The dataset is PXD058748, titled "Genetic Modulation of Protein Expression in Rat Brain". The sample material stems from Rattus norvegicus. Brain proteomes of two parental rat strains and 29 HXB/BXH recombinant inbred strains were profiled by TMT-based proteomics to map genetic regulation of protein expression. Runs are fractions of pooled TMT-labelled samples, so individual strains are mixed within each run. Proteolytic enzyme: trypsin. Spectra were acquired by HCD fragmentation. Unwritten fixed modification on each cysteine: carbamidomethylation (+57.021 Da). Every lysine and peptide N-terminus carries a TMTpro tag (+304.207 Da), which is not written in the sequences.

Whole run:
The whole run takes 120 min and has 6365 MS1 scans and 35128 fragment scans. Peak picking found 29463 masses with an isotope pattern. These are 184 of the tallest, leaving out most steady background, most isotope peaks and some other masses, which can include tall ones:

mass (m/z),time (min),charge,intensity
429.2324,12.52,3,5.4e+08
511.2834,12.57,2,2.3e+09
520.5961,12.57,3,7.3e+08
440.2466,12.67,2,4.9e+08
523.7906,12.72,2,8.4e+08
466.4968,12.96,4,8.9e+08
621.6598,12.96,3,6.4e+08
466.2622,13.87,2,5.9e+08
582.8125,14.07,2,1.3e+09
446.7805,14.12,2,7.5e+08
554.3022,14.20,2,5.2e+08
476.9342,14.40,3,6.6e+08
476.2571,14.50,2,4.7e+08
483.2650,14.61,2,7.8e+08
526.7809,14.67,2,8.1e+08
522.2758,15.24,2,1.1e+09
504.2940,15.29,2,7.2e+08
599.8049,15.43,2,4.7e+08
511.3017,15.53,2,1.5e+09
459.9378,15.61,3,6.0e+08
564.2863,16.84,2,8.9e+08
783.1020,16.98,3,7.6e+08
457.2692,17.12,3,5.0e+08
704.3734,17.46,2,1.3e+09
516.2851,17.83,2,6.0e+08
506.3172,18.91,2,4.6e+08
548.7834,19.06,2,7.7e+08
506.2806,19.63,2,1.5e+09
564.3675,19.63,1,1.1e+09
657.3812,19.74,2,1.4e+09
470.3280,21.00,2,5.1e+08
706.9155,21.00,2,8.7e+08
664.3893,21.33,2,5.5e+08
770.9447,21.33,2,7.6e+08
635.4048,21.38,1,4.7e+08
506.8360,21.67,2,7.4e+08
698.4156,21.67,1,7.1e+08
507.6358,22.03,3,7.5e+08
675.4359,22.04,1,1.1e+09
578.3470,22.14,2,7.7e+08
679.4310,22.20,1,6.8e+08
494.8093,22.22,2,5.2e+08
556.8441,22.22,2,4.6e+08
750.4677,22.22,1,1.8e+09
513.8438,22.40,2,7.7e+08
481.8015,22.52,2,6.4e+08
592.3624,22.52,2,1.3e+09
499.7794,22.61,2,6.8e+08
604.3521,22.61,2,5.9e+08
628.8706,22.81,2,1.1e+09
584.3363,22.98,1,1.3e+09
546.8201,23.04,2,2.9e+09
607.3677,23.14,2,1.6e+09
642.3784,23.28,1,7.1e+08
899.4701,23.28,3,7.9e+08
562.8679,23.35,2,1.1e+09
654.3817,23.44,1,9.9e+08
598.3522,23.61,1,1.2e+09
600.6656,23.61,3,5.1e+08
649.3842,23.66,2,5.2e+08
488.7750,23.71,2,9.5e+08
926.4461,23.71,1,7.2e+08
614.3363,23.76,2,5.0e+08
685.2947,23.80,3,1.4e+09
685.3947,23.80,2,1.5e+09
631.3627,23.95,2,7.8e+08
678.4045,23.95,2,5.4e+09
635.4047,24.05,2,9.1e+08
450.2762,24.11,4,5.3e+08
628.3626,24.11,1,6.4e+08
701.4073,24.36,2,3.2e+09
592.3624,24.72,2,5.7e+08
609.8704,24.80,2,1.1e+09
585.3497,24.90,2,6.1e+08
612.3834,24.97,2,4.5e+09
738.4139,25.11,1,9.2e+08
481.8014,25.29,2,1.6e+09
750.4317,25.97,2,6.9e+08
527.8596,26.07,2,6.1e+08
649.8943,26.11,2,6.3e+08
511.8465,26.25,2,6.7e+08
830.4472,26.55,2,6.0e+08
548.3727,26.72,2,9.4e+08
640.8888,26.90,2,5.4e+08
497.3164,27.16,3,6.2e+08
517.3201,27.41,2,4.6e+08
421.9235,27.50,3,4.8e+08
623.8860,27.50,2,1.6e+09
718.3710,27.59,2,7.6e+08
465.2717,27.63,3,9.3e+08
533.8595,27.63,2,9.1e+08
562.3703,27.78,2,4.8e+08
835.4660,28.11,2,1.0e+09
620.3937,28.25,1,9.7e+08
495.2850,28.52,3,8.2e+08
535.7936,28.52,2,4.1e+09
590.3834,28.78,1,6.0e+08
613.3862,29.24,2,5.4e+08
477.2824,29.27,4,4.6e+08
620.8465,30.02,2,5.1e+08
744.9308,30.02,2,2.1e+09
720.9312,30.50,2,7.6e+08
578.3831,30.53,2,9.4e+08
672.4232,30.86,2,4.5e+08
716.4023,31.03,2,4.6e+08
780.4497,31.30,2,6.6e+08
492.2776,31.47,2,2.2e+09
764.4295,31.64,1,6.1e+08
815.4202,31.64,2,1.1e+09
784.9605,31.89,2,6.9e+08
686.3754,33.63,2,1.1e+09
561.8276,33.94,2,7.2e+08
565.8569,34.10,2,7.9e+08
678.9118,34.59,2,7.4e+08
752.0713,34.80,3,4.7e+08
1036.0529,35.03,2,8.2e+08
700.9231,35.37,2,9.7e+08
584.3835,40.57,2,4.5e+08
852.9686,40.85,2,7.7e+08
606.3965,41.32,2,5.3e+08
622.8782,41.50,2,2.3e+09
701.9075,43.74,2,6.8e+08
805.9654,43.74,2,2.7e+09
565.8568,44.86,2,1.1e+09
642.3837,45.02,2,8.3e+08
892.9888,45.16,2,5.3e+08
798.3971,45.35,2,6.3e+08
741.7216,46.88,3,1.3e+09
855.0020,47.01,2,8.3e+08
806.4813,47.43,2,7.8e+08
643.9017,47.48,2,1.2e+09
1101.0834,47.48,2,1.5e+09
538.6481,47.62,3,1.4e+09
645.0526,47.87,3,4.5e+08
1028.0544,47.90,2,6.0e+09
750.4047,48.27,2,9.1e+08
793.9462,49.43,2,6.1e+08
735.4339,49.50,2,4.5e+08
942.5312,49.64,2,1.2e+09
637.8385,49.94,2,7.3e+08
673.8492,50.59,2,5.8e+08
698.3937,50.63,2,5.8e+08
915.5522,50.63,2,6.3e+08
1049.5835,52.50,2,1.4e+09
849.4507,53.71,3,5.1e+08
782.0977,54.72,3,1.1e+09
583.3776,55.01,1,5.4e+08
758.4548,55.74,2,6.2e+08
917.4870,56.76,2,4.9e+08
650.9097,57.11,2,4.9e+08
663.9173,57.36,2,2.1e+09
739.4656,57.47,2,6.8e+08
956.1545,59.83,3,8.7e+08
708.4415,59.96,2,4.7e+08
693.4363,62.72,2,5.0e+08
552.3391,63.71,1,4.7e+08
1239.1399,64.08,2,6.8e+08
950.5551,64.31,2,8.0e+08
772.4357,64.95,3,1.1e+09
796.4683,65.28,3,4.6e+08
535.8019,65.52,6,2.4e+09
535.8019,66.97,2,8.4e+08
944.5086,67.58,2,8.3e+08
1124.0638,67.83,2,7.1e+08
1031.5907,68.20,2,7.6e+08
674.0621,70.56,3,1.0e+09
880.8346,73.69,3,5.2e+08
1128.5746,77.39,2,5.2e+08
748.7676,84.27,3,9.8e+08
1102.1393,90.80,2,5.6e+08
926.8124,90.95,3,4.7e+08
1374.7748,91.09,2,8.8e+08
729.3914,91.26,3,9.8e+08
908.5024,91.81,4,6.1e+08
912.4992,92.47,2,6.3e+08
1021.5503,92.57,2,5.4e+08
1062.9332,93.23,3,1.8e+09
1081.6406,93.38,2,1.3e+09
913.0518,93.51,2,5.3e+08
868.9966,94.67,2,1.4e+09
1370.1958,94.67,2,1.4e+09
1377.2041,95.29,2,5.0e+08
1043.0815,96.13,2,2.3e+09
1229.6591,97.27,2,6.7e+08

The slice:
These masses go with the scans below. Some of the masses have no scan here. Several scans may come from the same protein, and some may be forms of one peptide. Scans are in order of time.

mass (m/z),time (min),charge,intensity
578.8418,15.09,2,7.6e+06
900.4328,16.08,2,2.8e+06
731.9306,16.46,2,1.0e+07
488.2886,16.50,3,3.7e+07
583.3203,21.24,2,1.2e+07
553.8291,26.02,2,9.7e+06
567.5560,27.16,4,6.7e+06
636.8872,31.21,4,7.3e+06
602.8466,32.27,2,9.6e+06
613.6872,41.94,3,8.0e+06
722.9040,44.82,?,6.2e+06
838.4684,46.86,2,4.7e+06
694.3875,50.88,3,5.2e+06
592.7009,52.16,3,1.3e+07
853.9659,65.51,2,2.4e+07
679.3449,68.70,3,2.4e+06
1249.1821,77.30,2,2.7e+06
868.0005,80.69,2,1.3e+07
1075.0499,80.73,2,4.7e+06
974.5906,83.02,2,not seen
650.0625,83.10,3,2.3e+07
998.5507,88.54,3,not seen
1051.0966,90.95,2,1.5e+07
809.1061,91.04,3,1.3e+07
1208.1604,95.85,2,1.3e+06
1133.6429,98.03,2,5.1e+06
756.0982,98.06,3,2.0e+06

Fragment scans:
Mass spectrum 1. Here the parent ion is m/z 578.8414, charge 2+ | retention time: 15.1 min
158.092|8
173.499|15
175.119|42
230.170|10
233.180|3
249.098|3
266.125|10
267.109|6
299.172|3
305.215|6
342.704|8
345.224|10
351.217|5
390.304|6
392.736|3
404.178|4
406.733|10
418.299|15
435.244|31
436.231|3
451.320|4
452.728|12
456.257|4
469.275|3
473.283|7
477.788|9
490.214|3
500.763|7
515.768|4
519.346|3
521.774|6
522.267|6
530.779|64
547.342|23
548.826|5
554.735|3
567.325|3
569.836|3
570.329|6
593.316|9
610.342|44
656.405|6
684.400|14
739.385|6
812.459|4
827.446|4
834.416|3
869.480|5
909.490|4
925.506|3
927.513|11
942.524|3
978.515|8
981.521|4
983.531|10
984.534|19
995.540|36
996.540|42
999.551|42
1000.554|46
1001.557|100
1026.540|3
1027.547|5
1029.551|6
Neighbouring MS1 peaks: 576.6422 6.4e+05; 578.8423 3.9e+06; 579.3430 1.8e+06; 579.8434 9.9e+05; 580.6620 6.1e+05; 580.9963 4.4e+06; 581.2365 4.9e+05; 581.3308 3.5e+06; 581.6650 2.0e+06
Putative peptide: LEHQGIR
Posterior probability: 0.99
Protein: Vacuolar protein sorting-associated protein 26A (Vps26a, Q6AY86)
Fragment matches:
  610.342 y5
  175.119 y1
  435.244 b5 2+
  547.342 b2
  418.299 b1
  684.400 b3
  406.733 b4 2+
  345.224 y3
  593.316 y5-NH3
  158.092 y1-NH3
  473.283 y4
  305.215 tag ion
  739.385 y6
  570.329 precursor-NH3 2+
  390.304 a1
  656.405 a3
  869.480 b5
  456.257 y4-NH3
  812.459 b4
  569.836 precursor-H2O 2+
  299.172 int QGI
  436.231 int HQGI
  519.346 a2

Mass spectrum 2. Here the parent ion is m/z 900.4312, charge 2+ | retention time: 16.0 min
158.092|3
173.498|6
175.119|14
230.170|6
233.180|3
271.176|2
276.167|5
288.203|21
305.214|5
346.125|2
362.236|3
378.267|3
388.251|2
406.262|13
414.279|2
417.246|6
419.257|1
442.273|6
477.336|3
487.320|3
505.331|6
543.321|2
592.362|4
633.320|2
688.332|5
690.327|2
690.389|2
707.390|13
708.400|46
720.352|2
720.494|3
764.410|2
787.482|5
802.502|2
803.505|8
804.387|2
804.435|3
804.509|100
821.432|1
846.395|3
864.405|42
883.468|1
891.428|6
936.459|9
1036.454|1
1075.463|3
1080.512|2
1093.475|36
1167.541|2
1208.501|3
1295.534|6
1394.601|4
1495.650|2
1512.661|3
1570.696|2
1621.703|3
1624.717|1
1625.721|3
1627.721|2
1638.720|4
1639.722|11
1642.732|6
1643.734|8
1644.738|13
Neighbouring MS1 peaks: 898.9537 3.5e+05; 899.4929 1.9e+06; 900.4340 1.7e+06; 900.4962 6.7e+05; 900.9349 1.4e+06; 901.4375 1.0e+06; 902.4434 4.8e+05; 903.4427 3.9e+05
Putative peptide: TVSDGGDGSSSEEIR
Posterior probability: 0.99
Protein: Contactin-6 (Cntn6, P97528)
Fragment matches:
  864.405 y8
  1093.475 y11
  288.203 y2
  175.119 y1
  406.262 b1
  707.390 b4
  936.459 b7
  505.331 b2
  417.246 y3
  891.428 precursor-H2O 2+
  1295.534 y13
  305.214 tag ion
  592.362 b3
  1394.601 y14
  846.395 y8-H2O
  1208.501 y12
  1075.463 y11-H2O
  158.092 y1-NH3
  1512.661 b13
  487.320 b2-H2O
  477.336 a2
  378.267 a1
  633.320 y5
  271.176 y2-NH3
  720.352 y6
  346.125 int SEE
  764.410 b5
  1167.541 b10
  1080.512 b9
  1036.454 y10
  821.432 b6

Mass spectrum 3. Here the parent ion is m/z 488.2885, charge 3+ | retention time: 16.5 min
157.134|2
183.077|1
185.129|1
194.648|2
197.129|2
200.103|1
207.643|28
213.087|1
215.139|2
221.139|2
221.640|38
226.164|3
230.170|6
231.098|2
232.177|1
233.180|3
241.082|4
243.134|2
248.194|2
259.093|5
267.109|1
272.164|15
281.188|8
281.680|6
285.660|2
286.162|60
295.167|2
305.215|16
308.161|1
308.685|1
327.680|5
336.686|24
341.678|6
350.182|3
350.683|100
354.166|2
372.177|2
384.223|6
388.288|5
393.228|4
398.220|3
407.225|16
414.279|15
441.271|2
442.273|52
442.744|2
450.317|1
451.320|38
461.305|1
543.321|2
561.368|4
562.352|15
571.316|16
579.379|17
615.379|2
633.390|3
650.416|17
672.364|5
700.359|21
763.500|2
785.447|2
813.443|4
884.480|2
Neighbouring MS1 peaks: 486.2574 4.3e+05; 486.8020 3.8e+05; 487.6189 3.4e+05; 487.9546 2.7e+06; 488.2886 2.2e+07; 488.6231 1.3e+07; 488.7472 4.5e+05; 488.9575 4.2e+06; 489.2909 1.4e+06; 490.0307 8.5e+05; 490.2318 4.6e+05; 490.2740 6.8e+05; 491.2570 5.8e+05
Putative peptide: HEELAQK
Posterior probability: 0.99
Protein: Spectrin repeat containing nuclear envelope protein 1 (Syne1, A0ABK0LBQ4)
Fragment matches:
  350.683 b3 2+
  286.162 b2 2+
  442.273 b1
  451.320 y1
  221.640 b1 2+
  700.359 b3
  579.379 y2
  650.416 y3
  305.215 tag ion
  571.316 b2
  407.225 b4 2+
  414.279 a1
  562.352 y2-NH3
  281.680 y2-NH3 2+
  341.678 b3-H2O 2+
  259.093 int EE
  672.364 a3
  241.082 int EE-H2O
  561.368 y2-H2O
  813.443 b4
  398.220 b4-H2O 2+
  633.390 y3-NH3
  226.164 y1 2+
  763.500 y4
  543.321 a2
  884.480 b5
  215.139 int EL-CO
  231.098 int EE-CO
  442.744 b5 2+
  785.447 a4
  354.166 int EEL-H2O
  157.134 int LA-CO
  243.134 int EL
  372.177 int EEL
  200.103 int AQ
  185.129 int LA

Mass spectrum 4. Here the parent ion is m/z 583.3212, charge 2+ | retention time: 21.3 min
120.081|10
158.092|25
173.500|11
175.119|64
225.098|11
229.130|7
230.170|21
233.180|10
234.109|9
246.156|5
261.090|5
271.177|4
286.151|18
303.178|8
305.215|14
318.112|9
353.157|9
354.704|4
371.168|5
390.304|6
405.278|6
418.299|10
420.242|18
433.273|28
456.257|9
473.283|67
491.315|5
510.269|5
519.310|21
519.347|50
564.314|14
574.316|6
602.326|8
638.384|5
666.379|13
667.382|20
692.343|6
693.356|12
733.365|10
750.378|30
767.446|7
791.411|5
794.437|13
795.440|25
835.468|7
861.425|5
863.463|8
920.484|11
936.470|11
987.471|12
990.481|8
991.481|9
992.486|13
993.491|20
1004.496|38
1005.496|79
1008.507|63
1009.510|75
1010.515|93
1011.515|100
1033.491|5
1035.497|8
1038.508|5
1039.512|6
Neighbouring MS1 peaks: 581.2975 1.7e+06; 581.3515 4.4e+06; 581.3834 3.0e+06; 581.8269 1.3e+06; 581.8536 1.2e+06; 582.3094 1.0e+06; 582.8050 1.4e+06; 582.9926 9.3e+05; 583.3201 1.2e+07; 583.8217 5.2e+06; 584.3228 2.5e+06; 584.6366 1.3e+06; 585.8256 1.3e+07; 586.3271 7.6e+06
Putative peptide: QMEGLGAR
Posterior probability: 0.99
Protein: Cytoskeleton-associated protein 4 (Ckap4, D3ZH41)
Fragment matches:
  473.283 y5
  175.119 y1
  750.378 b4
  433.273 b1
  158.092 y1-NH3
  286.151 y3-NH3
  305.215 tag ion
  564.314 b2
  693.356 b3
  920.484 b6
  733.365 y7
  456.257 y5-NH3
  318.112 int MEG
  303.178 y3
  863.463 b5
  602.326 y6
  229.130 y2-NH3
  835.468 a5
  405.278 a1
  574.316 precursor-H2O 2+
  246.156 y2

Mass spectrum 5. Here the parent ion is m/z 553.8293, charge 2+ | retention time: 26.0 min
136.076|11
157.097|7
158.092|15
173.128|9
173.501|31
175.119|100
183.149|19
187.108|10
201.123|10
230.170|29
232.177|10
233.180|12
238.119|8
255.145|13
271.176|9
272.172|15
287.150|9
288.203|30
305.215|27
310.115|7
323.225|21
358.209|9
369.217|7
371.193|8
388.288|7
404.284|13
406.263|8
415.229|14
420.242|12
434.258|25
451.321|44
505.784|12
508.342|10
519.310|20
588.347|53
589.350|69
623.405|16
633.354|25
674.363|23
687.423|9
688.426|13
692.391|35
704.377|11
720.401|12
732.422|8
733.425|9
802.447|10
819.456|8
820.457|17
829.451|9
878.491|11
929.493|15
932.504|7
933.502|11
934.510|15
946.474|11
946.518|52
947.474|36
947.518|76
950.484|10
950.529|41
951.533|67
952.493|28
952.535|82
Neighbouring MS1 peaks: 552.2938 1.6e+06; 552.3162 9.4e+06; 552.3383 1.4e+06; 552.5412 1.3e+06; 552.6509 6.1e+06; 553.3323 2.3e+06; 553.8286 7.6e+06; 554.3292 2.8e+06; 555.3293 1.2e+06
Putative peptide: VDNVSIR
Posterior probability: 0.90
Protein: Peptide-N(4)-(N-acetyl-beta-glucosaminyl)asparagine amidase (Ngly1, Q5XI55)
Fragment matches:
  175.119 y1
  588.347 y5
  288.203 y2
  305.215 tag ion
  633.354 b3
  519.310 b2
  158.092 y1-NH3
  404.284 b1
  358.209 y3-NH3
  271.176 y2-NH3
  732.422 b4
  819.456 b5

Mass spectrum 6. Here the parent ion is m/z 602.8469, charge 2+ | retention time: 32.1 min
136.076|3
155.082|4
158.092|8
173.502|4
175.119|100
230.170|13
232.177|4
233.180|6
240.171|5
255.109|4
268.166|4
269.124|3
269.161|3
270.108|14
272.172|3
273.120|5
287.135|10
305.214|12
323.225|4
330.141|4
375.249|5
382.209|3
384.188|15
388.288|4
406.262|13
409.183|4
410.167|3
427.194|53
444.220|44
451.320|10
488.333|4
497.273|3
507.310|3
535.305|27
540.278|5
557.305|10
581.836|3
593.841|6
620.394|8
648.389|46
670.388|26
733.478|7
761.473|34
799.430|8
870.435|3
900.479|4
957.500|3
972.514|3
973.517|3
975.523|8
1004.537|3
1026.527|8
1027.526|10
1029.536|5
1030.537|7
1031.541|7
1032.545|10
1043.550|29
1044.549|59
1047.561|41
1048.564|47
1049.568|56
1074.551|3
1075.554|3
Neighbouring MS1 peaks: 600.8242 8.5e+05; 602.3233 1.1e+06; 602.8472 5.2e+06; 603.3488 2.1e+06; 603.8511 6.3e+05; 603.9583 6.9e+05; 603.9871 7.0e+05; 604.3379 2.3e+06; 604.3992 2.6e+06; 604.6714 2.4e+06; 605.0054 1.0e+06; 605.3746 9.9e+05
Putative peptide: TELLPGDR
Posterior probability: 0.99
Protein: Insulin-like growth factor binding protein 7 (Igfbp7, F1M9B2)
Fragment matches:
  175.119 y1
  427.194 y4-NH3
  648.389 b3
  444.220 y4
  761.473 b4
  535.305 b2
  670.388 y6
  270.108 int PGD
  406.262 b1
  305.214 tag ion
  557.305 y5
  799.430 y7
  620.394 a3
  158.092 y1-NH3
  733.478 a4
  593.841 precursor-H2O 2+
  273.120 y2-NH3
  540.278 y5-NH3
  268.166 int LPG
  330.141 y3-NH3
  155.082 int PG
  507.310 a2

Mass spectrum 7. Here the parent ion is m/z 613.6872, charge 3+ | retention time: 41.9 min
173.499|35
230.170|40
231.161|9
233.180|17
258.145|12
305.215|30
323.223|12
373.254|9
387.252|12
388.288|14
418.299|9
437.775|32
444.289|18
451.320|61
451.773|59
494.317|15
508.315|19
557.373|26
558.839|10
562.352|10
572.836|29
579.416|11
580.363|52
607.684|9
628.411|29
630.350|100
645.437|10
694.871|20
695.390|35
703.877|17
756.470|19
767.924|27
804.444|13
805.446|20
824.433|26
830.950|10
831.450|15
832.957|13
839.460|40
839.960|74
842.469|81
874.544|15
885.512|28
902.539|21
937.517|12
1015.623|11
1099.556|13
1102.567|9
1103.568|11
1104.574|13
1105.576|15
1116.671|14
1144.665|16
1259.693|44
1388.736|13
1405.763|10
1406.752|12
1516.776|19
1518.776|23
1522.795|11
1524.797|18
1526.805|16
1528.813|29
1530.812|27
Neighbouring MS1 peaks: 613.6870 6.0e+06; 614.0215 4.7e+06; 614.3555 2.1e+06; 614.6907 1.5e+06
Putative peptide: RLAQELEDEK
Posterior probability: 0.99
Protein: Phosphoacetylglucosamine mutase (Pgm3, A6I1U8)
Fragment matches:
  630.350 b8 2+
  451.320 y1
  451.773 b5 2+
  580.363 y2
  1259.693 b8
  695.390 y3
  305.215 tag ion
  628.411 b3-NH3
  572.836 b7 2+
  885.512 b5-NH3
  557.373 b2-NH3
  824.433 y4
  902.539 b5
  694.871 b9 2+
  756.470 b4-NH3
  508.315 b6 2+
  1144.665 b7
  874.544 a5
  1116.671 a7
  1388.736 b9
  937.517 y5
  387.252 b4 2+
  323.223 b3 2+
  1015.623 b6
  562.352 y2-H2O
  645.437 b3
  607.684 precursor-H2O 3+
  231.161 b1 2+

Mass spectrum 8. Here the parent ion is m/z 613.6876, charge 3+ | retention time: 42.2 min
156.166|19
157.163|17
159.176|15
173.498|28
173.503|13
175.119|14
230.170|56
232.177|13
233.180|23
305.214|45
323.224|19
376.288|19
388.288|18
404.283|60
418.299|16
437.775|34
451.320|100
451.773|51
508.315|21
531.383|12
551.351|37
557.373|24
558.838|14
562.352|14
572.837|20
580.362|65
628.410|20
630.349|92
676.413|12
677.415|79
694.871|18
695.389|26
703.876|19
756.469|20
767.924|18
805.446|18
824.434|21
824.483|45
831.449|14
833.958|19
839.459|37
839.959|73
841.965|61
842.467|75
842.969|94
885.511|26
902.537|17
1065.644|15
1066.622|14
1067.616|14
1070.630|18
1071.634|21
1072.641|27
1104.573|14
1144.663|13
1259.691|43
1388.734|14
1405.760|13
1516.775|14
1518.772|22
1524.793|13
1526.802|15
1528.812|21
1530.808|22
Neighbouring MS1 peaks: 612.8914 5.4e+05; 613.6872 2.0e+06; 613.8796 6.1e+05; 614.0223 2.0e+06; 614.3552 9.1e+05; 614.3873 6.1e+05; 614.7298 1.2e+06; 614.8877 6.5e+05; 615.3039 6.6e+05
Same precursor as scan 7 and at about the same time. The peaks in common include that scan's b8, b8 2+, b9, b9 2+, y1, y2, y3 and y4.
Putative peptide: RLAQELEDEK
Posterior probability: 0.98
Protein: Phosphoacetylglucosamine mutase (Pgm3, A6I1U8)
Fragment matches:
  451.320 y1
  630.349 b8 2+
  580.362 y2
  451.773 b5 2+
  305.214 tag ion
  1259.691 b8
  885.511 b5-NH3
  695.389 y3
  557.373 b2-NH3
  508.315 b6 2+
  824.434 y4
  756.469 b4-NH3
  628.410 b3-NH3
  572.837 b7 2+
  323.224 b3 2+
  694.871 b9 2+
  902.537 b5
  1388.734 b9
  562.352 y2-H2O
  1144.663 b7

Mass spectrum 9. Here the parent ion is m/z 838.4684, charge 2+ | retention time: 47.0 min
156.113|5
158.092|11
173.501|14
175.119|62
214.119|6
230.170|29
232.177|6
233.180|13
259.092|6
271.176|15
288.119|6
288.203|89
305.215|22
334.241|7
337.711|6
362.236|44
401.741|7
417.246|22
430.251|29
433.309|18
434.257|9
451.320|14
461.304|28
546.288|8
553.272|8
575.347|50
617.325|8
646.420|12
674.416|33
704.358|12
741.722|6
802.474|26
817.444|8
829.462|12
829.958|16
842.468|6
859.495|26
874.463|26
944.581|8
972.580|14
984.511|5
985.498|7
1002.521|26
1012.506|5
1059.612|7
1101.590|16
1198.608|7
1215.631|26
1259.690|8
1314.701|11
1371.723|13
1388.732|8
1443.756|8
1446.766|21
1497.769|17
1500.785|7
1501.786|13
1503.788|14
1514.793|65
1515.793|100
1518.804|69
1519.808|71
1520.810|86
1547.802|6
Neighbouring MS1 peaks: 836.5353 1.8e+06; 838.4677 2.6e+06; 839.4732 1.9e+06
Putative peptide: GVNVQGLSAEEIR
Posterior probability: 0.99
Protein: Neuron navigator 3 (Nav3, A0A8I6ANV3)
Fragment matches:
  288.203 y2
  175.119 y1
  575.347 b3
  362.236 b1
  674.416 b4
  461.304 b2
  802.474 b5
  874.463 y8
  1215.631 y11
  1002.521 y9
  859.495 b6
  417.246 y3
  305.215 tag ion
  433.309 a2
  1101.590 y10
  829.958 precursor-NH3 2+
  271.176 y2-NH3
  972.580 b7
  704.358 y6
  646.420 a4
  829.462 precursor-H2O 2+
  1314.701 y12
  158.092 y1-NH3
  1388.732 b11
  546.288 y4
  1259.690 b10
  617.325 y5
  944.581 a7
  817.444 y7
  1198.608 y11-NH3
  985.498 y9-NH3
  1059.612 b8
  334.241 a1
  288.119 int SAE
  214.119 int VN
  842.468 b6-NH3
  259.092 int EE
  984.511 y9-H2O

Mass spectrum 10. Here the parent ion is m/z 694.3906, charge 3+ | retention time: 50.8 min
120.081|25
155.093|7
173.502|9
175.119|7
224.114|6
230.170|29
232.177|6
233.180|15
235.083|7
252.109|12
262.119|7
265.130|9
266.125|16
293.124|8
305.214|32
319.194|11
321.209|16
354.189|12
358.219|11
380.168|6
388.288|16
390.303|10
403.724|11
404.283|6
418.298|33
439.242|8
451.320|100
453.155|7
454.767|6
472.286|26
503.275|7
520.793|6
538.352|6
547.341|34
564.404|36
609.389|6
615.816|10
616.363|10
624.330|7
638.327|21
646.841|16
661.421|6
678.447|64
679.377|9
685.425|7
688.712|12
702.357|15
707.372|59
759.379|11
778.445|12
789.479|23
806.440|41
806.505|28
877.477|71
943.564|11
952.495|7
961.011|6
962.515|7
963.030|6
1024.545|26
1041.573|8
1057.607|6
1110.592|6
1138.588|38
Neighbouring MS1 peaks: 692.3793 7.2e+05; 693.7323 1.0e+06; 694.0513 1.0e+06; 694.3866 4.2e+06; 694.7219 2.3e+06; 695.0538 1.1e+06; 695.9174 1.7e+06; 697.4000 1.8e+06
Putative peptide: LECVAFNHQNLK
Posterior probability: 0.90
Protein: Fibronectin type III domain containing 3a (Fndc3a, A0A8I6AXU9)
Fragment matches:
  451.320 y1
  877.477 b5
  678.447 y3
  707.372 b3
  806.440 b4
  1138.588 b7
  564.404 y2
  547.341 b2
  418.298 b1
  305.214 tag ion
  806.505 y4
  1024.545 b6
  472.286 y5 2+
  120.081 immonium F
  789.479 y4-NH3
  638.327 b8 2+
  266.125 int HQ
  702.357 b9 2+
  252.109 int NH
  778.445 a4
  688.712 precursor-NH3 3+
  943.564 y5
  759.379 b10 2+
  390.303 a1
  679.377 a3
  262.119 int FN
  380.168 int NHQ
  1110.592 a7
  224.114 int NH-CO
  1057.607 y6
  661.421 y3-NH3
  520.793 y6-NH3 2+

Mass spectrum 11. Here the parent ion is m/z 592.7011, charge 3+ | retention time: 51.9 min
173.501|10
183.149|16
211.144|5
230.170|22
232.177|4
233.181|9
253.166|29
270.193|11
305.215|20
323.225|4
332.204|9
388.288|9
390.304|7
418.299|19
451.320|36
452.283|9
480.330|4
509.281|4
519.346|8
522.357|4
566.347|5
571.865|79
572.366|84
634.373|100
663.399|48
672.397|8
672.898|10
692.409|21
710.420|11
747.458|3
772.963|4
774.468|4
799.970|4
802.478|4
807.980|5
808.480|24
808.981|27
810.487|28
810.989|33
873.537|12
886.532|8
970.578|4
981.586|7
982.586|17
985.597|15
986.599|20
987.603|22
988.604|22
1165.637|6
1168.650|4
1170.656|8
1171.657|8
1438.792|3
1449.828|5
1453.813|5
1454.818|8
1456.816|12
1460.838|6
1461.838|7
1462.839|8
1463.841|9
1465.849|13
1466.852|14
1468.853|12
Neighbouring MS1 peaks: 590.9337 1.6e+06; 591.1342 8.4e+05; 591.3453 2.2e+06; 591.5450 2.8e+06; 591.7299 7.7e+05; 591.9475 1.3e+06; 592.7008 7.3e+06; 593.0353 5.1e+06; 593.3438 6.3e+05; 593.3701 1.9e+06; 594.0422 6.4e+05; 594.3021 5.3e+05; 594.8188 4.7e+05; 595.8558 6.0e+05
Putative peptide: LTDIRPIPDK
Posterior probability: 0.99
Protein: Syndetin (Vps50, F1LSG8)
Fragment matches:
  634.373 b3
  572.366 y7 2+ 13C
  571.865 y7 2+
  663.399 y3
  451.320 y1
  305.215 tag ion
  418.299 b1
  873.537 y5
  332.204 y3 2+
  452.283 b5 2+
  519.346 b2
  886.532 b5-NH3
  390.304 a1
  566.347 y2
  480.330 int IRPI
  747.458 b4

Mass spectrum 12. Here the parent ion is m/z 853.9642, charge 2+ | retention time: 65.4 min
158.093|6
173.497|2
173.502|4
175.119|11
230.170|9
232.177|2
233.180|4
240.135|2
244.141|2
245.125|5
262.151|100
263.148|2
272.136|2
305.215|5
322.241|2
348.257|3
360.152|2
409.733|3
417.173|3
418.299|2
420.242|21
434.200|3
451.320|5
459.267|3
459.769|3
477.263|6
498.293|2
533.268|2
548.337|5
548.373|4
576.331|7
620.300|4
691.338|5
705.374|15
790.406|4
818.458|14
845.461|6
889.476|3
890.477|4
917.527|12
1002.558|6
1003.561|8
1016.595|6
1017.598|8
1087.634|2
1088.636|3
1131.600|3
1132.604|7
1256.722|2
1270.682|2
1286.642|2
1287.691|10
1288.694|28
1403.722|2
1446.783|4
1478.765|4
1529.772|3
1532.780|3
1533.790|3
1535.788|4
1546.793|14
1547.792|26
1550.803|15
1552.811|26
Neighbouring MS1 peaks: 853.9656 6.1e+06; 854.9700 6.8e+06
Putative peptide: DGVELVVASVGDSR
Posterior probability: 0.99
Protein: Protein phosphatase Mn(2+)-dependent 1K (Ppm1k, A6K136)
Fragment matches:
  262.151 y2
  420.242 b1
  705.374 b4
  818.458 b5
  917.527 b6
  175.119 y1
  1287.691 y13
  576.331 b3
  477.263 b2
  845.461 precursor-NH3 2+
  158.093 y1-NH3
  1002.558 y10
  1016.595 b7
  305.215 tag ion
  245.125 y2-NH3
  691.338 y7
  548.337 a3
  790.406 y8
  620.300 y6
  417.173 y4-NH3
  889.476 y9
  1131.600 y11
  1088.636 b8 13C
  434.200 y4
  1087.634 b8
  360.152 y3-NH3
  533.268 y5
  244.141 y2-H2O

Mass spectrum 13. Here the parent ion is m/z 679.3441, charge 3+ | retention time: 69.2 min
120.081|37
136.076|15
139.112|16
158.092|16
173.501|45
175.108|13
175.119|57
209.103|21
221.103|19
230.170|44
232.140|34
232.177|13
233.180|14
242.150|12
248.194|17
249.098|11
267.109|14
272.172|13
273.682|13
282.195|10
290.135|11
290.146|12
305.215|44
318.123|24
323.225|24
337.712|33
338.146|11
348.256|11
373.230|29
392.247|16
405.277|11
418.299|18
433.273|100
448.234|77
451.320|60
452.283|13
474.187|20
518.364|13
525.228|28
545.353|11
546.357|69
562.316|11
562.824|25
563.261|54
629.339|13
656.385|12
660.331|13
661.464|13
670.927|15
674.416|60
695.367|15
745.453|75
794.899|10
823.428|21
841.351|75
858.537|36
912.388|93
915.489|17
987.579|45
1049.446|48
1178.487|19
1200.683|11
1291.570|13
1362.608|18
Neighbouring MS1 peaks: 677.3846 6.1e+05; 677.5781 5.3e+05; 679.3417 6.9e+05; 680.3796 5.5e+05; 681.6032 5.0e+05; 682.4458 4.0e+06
Putative peptide: QIQALEHAYDDLCR
Posterior probability: 0.99
Protein: Ubiquitin-like modifier-activating enzyme ATG7 (Atg7, Q641Y5)
Fragment matches:
  433.273 b1
  912.388 y7
  448.234 y3
  841.351 y6
  745.453 b4
  546.357 b2
  674.416 b3
  175.119 y1
  563.261 y4
  1049.446 y8
  987.579 b6
  305.215 tag ion
  858.537 b5
  525.228 y8 2+
  562.824 b7 2+
  318.123 y2-NH3
  209.103 int HA
  1178.487 y9
  1362.608 y11
  158.092 y1-NH3
  136.076 immonium Y
  267.109 int EH
  518.364 a2
  1291.570 y10
  242.150 int IQ
  405.277 a1
  338.146 int EHA
  249.098 int EH-H2O
  794.899 b11 2+

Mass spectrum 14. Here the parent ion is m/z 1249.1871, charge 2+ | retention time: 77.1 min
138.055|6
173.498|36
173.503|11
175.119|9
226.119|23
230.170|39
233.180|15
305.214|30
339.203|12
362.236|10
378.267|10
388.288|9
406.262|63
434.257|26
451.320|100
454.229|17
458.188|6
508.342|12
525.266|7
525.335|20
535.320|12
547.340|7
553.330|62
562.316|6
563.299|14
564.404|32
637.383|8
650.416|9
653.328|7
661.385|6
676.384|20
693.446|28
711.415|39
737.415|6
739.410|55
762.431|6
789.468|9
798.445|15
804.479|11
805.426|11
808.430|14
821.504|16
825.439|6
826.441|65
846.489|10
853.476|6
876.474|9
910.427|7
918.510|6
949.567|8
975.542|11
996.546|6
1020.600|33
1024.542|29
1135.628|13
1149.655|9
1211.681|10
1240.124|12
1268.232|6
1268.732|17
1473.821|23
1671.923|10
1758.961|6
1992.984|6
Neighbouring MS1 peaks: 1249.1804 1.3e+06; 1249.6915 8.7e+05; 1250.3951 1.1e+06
Putative peptide: TFWSPTPQLDAQQEIK
Posterior probability: 0.99
Protein: WD repeat-containing protein 41 (Wdr41, B2RYI7)
Fragment matches:
  451.320 y1
  826.441 b4
  406.262 b1
  553.330 b2
  739.410 b3
  711.415 a3
  1020.600 y6
  564.404 y2
  305.214 tag ion
  1024.542 b6
  693.446 y3
  226.119 int PQ
  1473.821 y10
  525.335 a2
  454.229 int PQLD
  821.504 y4
  798.445 a4
  808.430 b4-H2O
  1135.628 y7
  339.203 int PQL
  535.320 b2-H2O
  804.479 y4-NH3
  378.267 a1
  1671.923 y12
  949.567 y5
  653.328 int PQLDAQ
  525.266 int PQLDA
  996.546 a6
  1758.961 y13
  737.415 y10 2+

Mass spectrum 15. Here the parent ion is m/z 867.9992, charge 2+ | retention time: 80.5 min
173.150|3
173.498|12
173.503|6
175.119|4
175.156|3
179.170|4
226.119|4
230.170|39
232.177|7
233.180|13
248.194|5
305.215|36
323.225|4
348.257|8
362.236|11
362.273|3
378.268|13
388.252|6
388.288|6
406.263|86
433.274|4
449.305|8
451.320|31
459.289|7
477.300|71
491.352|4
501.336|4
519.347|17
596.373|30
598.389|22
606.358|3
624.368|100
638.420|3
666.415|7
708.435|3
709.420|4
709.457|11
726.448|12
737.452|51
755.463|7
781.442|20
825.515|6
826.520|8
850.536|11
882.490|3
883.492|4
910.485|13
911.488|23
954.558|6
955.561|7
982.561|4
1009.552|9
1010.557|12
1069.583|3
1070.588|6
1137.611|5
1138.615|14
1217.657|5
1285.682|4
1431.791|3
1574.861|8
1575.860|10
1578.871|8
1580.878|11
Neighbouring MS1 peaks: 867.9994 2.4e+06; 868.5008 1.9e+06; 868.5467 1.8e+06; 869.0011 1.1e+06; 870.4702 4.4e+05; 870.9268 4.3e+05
Putative peptide: TLFDEVQFK
Posterior probability: 0.99
Protein: Spectrin repeat containing nuclear envelope protein 1 (Syne1, A0ABK0LBQ4)
Fragment matches:
  406.263 b1
  305.215 tag ion
  451.320 y1
  598.389 y2
  781.442 b4
  519.347 b2
  378.268 a1
  910.485 b5
  726.448 y3
  1009.552 b6
  666.415 b3
  955.561 y5 13C
  954.558 y5
  825.515 y4
  1137.611 b7
  501.336 b2-H2O
  491.352 a2
  709.420 y3-NH3
  1069.583 y6
  638.420 a3
  882.490 a5
  708.435 y3-H2O

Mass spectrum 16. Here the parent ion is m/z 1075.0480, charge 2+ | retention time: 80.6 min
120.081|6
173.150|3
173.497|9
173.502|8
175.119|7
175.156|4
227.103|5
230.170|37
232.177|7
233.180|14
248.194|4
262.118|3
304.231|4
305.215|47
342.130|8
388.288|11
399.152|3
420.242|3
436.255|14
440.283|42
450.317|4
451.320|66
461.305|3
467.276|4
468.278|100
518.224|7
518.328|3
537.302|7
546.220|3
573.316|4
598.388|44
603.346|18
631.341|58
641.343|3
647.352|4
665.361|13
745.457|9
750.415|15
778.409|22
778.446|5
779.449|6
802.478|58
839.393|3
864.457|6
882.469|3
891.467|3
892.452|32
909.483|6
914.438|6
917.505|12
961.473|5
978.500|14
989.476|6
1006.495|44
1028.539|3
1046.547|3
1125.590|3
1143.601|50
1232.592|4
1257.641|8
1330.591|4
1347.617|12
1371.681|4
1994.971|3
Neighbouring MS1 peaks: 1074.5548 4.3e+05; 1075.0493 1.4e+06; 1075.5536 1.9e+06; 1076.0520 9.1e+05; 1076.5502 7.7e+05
Putative peptide: YYFNNPEDGFFK
Posterior probability: 0.99
Protein: ER membrane protein complex subunit 3 (Emc3, Q5U2V8)
Fragment matches:
  468.278 b1
  451.320 y1
  802.478 y4
  631.341 b2
  1143.601 y7
  305.215 tag ion
  1006.495 b5
  598.388 y2
  440.283 a1
  892.452 b4
  778.409 b3
  603.346 a2
  750.415 a3
  978.500 a5
  917.505 y5
  1347.617 b8
  745.457 y3
  1257.641 y8
  342.130 int PED
  989.476 b5-NH3
  120.081 immonium F
  864.457 a4
  227.103 int PE
  1232.592 b7
  1371.681 y9
  1330.591 b8-NH3
  1028.539 y6-H2O
  546.220 int PEDGF
  1046.547 y6
  399.152 int PEDG
  262.118 int FN
  1125.590 y7-H2O

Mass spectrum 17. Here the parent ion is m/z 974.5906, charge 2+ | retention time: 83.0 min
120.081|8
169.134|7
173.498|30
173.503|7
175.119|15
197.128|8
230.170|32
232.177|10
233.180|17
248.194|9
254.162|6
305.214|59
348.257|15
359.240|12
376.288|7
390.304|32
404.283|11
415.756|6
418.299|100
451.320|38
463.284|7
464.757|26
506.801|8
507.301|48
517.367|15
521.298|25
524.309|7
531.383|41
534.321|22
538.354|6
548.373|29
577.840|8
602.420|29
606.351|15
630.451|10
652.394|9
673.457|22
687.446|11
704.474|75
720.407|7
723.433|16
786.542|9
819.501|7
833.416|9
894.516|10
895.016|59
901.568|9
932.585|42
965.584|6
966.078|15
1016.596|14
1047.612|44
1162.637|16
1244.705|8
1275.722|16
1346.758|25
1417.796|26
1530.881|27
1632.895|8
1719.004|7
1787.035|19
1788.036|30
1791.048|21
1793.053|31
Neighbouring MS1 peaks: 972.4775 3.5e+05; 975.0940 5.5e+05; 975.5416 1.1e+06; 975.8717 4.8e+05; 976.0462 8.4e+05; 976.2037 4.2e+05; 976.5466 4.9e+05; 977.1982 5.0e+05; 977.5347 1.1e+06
Putative peptide: LLAAIDDIDRPK
Posterior probability: 0.99
Protein: Syndetin (Vps50, F1LSG8)
Fragment matches:
  418.299 b1
  704.474 y3
  305.214 tag ion
  1047.612 y6
  932.585 y5
  531.383 b2
  451.320 y1
  390.304 a1
  602.420 b3
  548.373 y2
  1530.881 y11
  1417.796 y10
  1346.758 y9
  673.457 b4
  1275.722 y8
  1162.637 y7
  966.078 precursor-NH3 2+
  1016.596 b7
  687.446 y3-NH3
  901.568 b6
  786.542 b5
  1244.705 b9
  524.309 y6 2+
  819.501 y4
  965.584 precursor-H2O 2+
  254.162 int RP

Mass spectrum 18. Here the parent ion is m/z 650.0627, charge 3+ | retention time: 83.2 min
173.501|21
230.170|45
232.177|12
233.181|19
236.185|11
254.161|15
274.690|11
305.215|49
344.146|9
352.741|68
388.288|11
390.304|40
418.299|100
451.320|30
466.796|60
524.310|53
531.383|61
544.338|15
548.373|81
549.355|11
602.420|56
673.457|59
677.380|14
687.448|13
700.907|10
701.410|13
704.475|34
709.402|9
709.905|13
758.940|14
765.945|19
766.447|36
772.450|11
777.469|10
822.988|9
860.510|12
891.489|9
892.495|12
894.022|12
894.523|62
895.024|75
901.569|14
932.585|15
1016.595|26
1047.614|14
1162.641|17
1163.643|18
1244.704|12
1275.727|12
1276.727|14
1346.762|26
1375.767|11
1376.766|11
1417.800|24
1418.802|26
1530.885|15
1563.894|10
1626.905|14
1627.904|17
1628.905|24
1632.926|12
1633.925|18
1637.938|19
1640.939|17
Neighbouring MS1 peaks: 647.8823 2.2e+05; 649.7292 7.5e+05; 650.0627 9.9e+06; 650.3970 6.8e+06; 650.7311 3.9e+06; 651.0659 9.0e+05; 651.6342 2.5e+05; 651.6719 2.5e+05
The same neutral mass as scan 17, at another charge and at about the same time. Recurring here: scan 17's y5, y6, y6 2+, y7, y8, y9, y10 and y11.
Putative peptide: LLAAIDDIDRPK
Posterior probability: 0.99
Protein: Syndetin (Vps50, F1LSG8)
Fragment matches:
  418.299 b1
  548.373 y2
  352.741 y3 2+
  531.383 b2
  466.796 y5 2+
  673.457 b4
  602.420 b3
  524.310 y6 2+
  305.215 tag ion
  390.304 a1
  766.447 y11 2+ 13C
  704.475 y3
  451.320 y1
  1418.802 y10 13C
  1346.762 y9
  1016.595 b7
  1417.800 y10
  765.945 y11 2+
  1163.643 y7 13C
  1162.641 y7
  932.585 y5
  254.161 int RP
  1530.885 y11
  901.569 b6
  1276.727 y8 13C
  1047.614 y6
  709.905 y10 2+ 13C
  701.410 b10 2+ 13C
  687.448 y3-NH3
  1244.704 b9
  1275.727 y8
  274.690 y2 2+
  700.907 b10 2+
  709.402 y10 2+
  344.146 int IDD

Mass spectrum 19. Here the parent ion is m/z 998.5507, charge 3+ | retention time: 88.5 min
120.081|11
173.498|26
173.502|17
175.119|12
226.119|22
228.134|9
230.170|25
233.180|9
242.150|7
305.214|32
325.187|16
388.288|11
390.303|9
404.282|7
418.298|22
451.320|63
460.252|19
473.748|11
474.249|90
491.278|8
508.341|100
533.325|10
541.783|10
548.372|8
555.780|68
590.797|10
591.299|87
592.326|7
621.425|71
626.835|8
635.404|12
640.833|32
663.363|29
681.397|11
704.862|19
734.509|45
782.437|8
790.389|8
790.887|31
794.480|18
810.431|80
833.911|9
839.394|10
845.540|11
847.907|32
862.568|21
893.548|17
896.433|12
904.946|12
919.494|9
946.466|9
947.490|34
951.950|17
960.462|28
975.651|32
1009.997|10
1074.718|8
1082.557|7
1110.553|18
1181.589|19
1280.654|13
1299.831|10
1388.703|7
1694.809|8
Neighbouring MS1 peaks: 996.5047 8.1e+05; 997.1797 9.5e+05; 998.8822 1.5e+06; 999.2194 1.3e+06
Putative peptide: GETAFHYAVQGDNPQVLQLLGK
Posterior probability: 0.99
Protein: 85/88 kDa calcium-independent phospholipase A2 (Pla2g6, P97570)
Fragment matches:
  508.341 y2
  474.249 b6 2+
  591.299 b8 2+
  810.431 b5
  621.425 y3
  555.780 b7 2+
  451.320 y1
  734.509 y4
  947.490 b6
  847.907 b13 2+
  975.651 y6
  640.833 b9 2+
  305.214 tag ion
  790.887 b12 2+
  663.363 b4
  960.462 b15 2+
  226.119 int PQ
  862.568 y5
  704.862 b10 2+
  1181.589 b8
  1110.553 b7
  951.950 b15-NH3 2+
  325.187 int PQV
  1280.654 b9
  896.433 b14 2+
  845.540 y5-NH3
  120.081 immonium F
  1299.831 y9
  839.394 b13-NH3 2+
  1009.997 b16 2+
  919.494 a6
  228.134 int VQ
  491.278 b2
  1074.718 y7
  782.437 a5
  1694.809 b13
  242.150 int LQ
  592.326 b3
  1082.557 a7

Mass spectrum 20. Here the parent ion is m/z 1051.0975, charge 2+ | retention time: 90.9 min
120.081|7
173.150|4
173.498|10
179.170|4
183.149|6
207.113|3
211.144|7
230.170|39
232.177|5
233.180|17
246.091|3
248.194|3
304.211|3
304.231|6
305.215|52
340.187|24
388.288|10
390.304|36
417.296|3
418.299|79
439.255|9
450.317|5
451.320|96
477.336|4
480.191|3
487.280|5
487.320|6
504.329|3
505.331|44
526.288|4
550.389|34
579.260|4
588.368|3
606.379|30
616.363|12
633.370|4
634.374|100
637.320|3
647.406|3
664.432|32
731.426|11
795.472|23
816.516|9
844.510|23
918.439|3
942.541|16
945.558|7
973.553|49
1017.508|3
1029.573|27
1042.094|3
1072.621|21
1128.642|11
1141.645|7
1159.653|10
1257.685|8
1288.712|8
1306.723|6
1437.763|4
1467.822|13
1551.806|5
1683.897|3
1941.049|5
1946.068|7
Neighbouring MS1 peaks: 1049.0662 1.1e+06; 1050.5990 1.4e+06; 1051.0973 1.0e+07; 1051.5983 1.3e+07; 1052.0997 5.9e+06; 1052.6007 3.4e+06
Putative peptide: LSEPLEVSFMNVK
Posterior probability: 0.99
Protein: Spectrin repeat containing nuclear envelope protein 1 (Syne1, A0ABK0LBQ4)
Fragment matches:
  634.374 b3
  451.320 y1
  418.299 b1
  305.215 tag ion
  973.553 b6
  505.331 b2
  390.304 a1
  550.389 y2
  664.432 y3
  606.379 a3
  1029.573 y6
  340.187 int EPL
  844.510 b5
  795.472 y4
  1072.621 b7
  942.541 y5
  1467.822 y10
  616.363 b3-H2O
  731.426 b4
  1128.642 y7
  1159.653 b8
  439.255 int PLEV
  816.516 a5
  1288.712 b9-H2O
  1257.685 y8
  211.144 int PL
  945.558 a6
  120.081 immonium F
  1141.645 b8-H2O
  1306.723 b9
  487.320 b2-H2O
  183.149 int PL-CO
  1551.806 b11
  1437.763 b10
  526.288 int PLEVS
  477.336 a2
  1683.897 y12
  647.406 y3-NH3
  1042.094 precursor-H2O 2+
  480.191 int SFMN
  246.091 int MN

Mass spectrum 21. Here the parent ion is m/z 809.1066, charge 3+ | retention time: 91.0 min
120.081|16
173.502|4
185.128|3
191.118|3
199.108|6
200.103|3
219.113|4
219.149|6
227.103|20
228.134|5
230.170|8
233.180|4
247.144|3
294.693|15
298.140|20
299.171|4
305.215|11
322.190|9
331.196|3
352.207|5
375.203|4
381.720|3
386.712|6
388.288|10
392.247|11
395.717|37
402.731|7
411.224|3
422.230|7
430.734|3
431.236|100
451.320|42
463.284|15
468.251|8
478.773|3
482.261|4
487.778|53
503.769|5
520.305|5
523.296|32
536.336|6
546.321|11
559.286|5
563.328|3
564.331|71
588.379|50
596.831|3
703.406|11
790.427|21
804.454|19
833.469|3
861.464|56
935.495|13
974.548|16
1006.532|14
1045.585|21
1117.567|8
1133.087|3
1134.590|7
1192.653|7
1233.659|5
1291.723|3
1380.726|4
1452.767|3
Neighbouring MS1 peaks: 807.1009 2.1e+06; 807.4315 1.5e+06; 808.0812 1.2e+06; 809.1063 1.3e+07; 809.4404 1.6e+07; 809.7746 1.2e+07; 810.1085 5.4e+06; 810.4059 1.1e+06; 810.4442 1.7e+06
Putative peptide: SATPEALAFVQAMTDHK
Posterior probability: 0.99
Protein: Choline O-acetyltransferase (Chat, P32738)
Fragment matches:
  564.331 b3
  861.464 b6
  588.379 y2
  451.320 y1
  1045.585 b8
  790.427 b5
  227.103 int PE
  298.140 int PEA
  804.454 y4
  120.081 immonium F
  974.548 b7
  294.693 y2 2+
  463.284 b2
  1006.532 y6
  935.495 y5
  703.406 y3
  305.215 tag ion
  546.321 b3-H2O
  392.247 b1
  1117.567 y7-NH3
  468.251 y5 2+
  1134.590 y7
  402.731 y4 2+
  1192.653 b9
  536.336 a3
  219.149 int FV-CO
  199.108 int TP
  228.134 int VQ
  503.769 y6 2+
  1233.659 y8
  352.207 y3 2+
  559.286 y7-NH3 2+
  299.171 int VQA
  375.203 int FVQ
  1380.726 y9
  482.261 int PEALA
  219.113 int AF
  411.224 int PEAL
  191.118 int AF-CO
  185.128 int AL
  1291.723 b10
  247.144 int FV
  200.103 int QA
  833.469 a6

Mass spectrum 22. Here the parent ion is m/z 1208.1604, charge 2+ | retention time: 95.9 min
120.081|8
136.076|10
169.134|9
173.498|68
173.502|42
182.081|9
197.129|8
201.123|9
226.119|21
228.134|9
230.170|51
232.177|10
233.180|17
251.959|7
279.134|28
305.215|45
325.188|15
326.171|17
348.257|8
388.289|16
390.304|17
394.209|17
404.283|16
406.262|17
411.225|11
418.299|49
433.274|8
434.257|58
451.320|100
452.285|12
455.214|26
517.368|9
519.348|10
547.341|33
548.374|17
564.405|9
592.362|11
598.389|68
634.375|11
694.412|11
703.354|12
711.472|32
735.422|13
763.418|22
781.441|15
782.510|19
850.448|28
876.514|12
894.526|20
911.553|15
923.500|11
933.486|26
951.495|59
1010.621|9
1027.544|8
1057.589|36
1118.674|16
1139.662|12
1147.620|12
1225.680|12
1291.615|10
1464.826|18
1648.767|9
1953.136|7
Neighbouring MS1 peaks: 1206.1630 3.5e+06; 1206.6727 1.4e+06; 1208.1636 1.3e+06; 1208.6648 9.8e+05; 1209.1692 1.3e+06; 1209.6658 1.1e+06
Putative peptide: EISESTPVEEVEALFK
Posterior probability: 0.99
Protein: La ribonucleoprotein 4B (Larp4b, A0A8I6AUI4)
Fragment matches:
  451.320 y1
  598.389 y2
  951.495 b6
  434.257 b1
  305.215 tag ion
  547.341 b2
  711.472 y3
  850.448 b5
  455.214 int PVEE
  933.486 b6-H2O
  763.418 b4
  894.526 y5-NH3
  782.510 y4
  1464.826 y10
  406.262 a1
  326.171 int PVE
  911.553 y5
  735.422 a4
  1139.662 y7
  1147.620 b8
  634.375 b3
  923.500 a6
  519.348 a2
  201.123 int IS
  1010.621 y6
  169.134 int PV-CO
  120.081 immonium F
  197.129 int PV

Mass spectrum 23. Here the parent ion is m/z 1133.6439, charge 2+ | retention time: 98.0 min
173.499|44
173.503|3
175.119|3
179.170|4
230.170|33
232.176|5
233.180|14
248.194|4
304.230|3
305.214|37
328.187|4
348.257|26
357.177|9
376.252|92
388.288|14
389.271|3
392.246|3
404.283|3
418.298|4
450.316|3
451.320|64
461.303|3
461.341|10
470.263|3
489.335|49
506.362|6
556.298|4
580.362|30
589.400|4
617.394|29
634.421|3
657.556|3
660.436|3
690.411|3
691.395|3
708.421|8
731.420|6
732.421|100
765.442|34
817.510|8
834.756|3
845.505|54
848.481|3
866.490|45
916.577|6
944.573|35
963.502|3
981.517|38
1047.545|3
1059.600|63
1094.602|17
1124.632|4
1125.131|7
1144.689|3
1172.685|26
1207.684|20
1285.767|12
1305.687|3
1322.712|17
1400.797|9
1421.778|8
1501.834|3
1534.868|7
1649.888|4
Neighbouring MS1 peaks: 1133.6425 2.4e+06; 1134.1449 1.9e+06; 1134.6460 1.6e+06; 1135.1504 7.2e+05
Putative peptide: ALQDLVDLLDTGQEK
Posterior probability: 0.99
Protein: Spectrin repeat containing nuclear envelope protein 1 (Syne1, A0ABK0LBQ4)
Fragment matches:
  732.421 b4
  376.252 b1
  451.320 y1
  1059.600 b7
  845.505 b5
  489.335 b2
  866.490 y5
  981.517 y6
  305.214 tag ion
  944.573 b6
  765.442 y4
  580.362 y2
  617.394 b3
  1172.685 b8
  348.257 a1
  1207.684 y8
  1322.712 y9
  1094.602 y7
  1285.767 b9
  461.341 a2
  357.177 int LQD
  1400.797 b10
  817.510 a5
  708.421 y3
  1421.778 y10
  1534.868 y11
  1125.131 precursor-NH3 2+
  916.577 a6
  589.400 a3
  1124.632 precursor-H2O 2+
  1649.888 y12
  328.187 int DLV
  963.502 y6-H2O
  1144.689 a8
  1305.687 y9-NH3
  691.395 y3-NH3
  470.263 int LQDL
  690.411 y3-H2O
  1501.834 b11
  848.481 y5-H2O

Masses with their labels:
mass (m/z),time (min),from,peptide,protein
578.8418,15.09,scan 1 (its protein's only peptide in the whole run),LEHQGIR,Vps26a (rests on one peptide)
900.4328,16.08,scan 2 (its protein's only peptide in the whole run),TVSDGGDGSSSEEIR,Cntn6 (rests on one peptide)
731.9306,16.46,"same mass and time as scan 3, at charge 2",HEELAQK,Syne1
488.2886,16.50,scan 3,HEELAQK,Syne1
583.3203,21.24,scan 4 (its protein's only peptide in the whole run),QMEGLGAR,Ckap4 (rests on one peptide)
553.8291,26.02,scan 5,VDNVSIR,Ngly1
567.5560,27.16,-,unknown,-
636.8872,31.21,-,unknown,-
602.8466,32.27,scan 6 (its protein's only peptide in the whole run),TELLPGDR,Igfbp7 (rests on one peptide)
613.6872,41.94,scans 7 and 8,RLAQELEDEK,Pgm3
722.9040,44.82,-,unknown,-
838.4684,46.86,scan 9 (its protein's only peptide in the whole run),GVNVQGLSAEEIR,Nav3 (rests on one peptide)
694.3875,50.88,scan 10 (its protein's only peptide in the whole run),LECVAFNHQNLK,Fndc3a (rests on one peptide)
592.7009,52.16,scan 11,LTDIRPIPDK,Vps50
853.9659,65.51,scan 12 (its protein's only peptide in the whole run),DGVELVVASVGDSR,Ppm1k (rests on one peptide)
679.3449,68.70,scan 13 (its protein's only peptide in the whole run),QIQALEHAYDDLCR,Atg7 (rests on one peptide)
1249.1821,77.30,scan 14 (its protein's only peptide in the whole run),TFWSPTPQLDAQQEIK,Wdr41 (rests on one peptide)
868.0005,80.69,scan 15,TLFDEVQFK,Syne1
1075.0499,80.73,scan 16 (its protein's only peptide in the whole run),YYFNNPEDGFFK,Emc3 (rests on one peptide)
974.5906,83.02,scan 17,LLAAIDDIDRPK,Vps50
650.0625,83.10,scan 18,LLAAIDDIDRPK,Vps50
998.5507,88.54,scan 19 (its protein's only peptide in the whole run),GETAFHYAVQGDNPQVLQLLGK,Pla2g6 (rests on one peptide)
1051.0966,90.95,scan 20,LSEPLEVSFMNVK,Syne1
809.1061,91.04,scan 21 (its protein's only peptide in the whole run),SATPEALAFVQAMTDHK,Chat (rests on one peptide)
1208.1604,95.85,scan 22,EISESTPVEEVEALFK,Larp4b
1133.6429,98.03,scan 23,ALQDLVDLLDTGQEK,Syne1
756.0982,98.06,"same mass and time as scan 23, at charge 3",ALQDLVDLLDTGQEK,Syne1

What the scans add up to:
- Scans 3, 15, 20 and 23: 4 peptides of Spectrin repeat containing nuclear envelope protein 1 (Syne1, A0ABK0LBQ4). These scans cover residues 721-733, 5769-5775, 6582-6596 and 7590-7598 of its 8717 residues.
- Scans 11, 17 and 18: 2 peptides of Syndetin (Vps50, F1LSG8). These scans cover residues 891-900 and 952-963 of its 964 residues.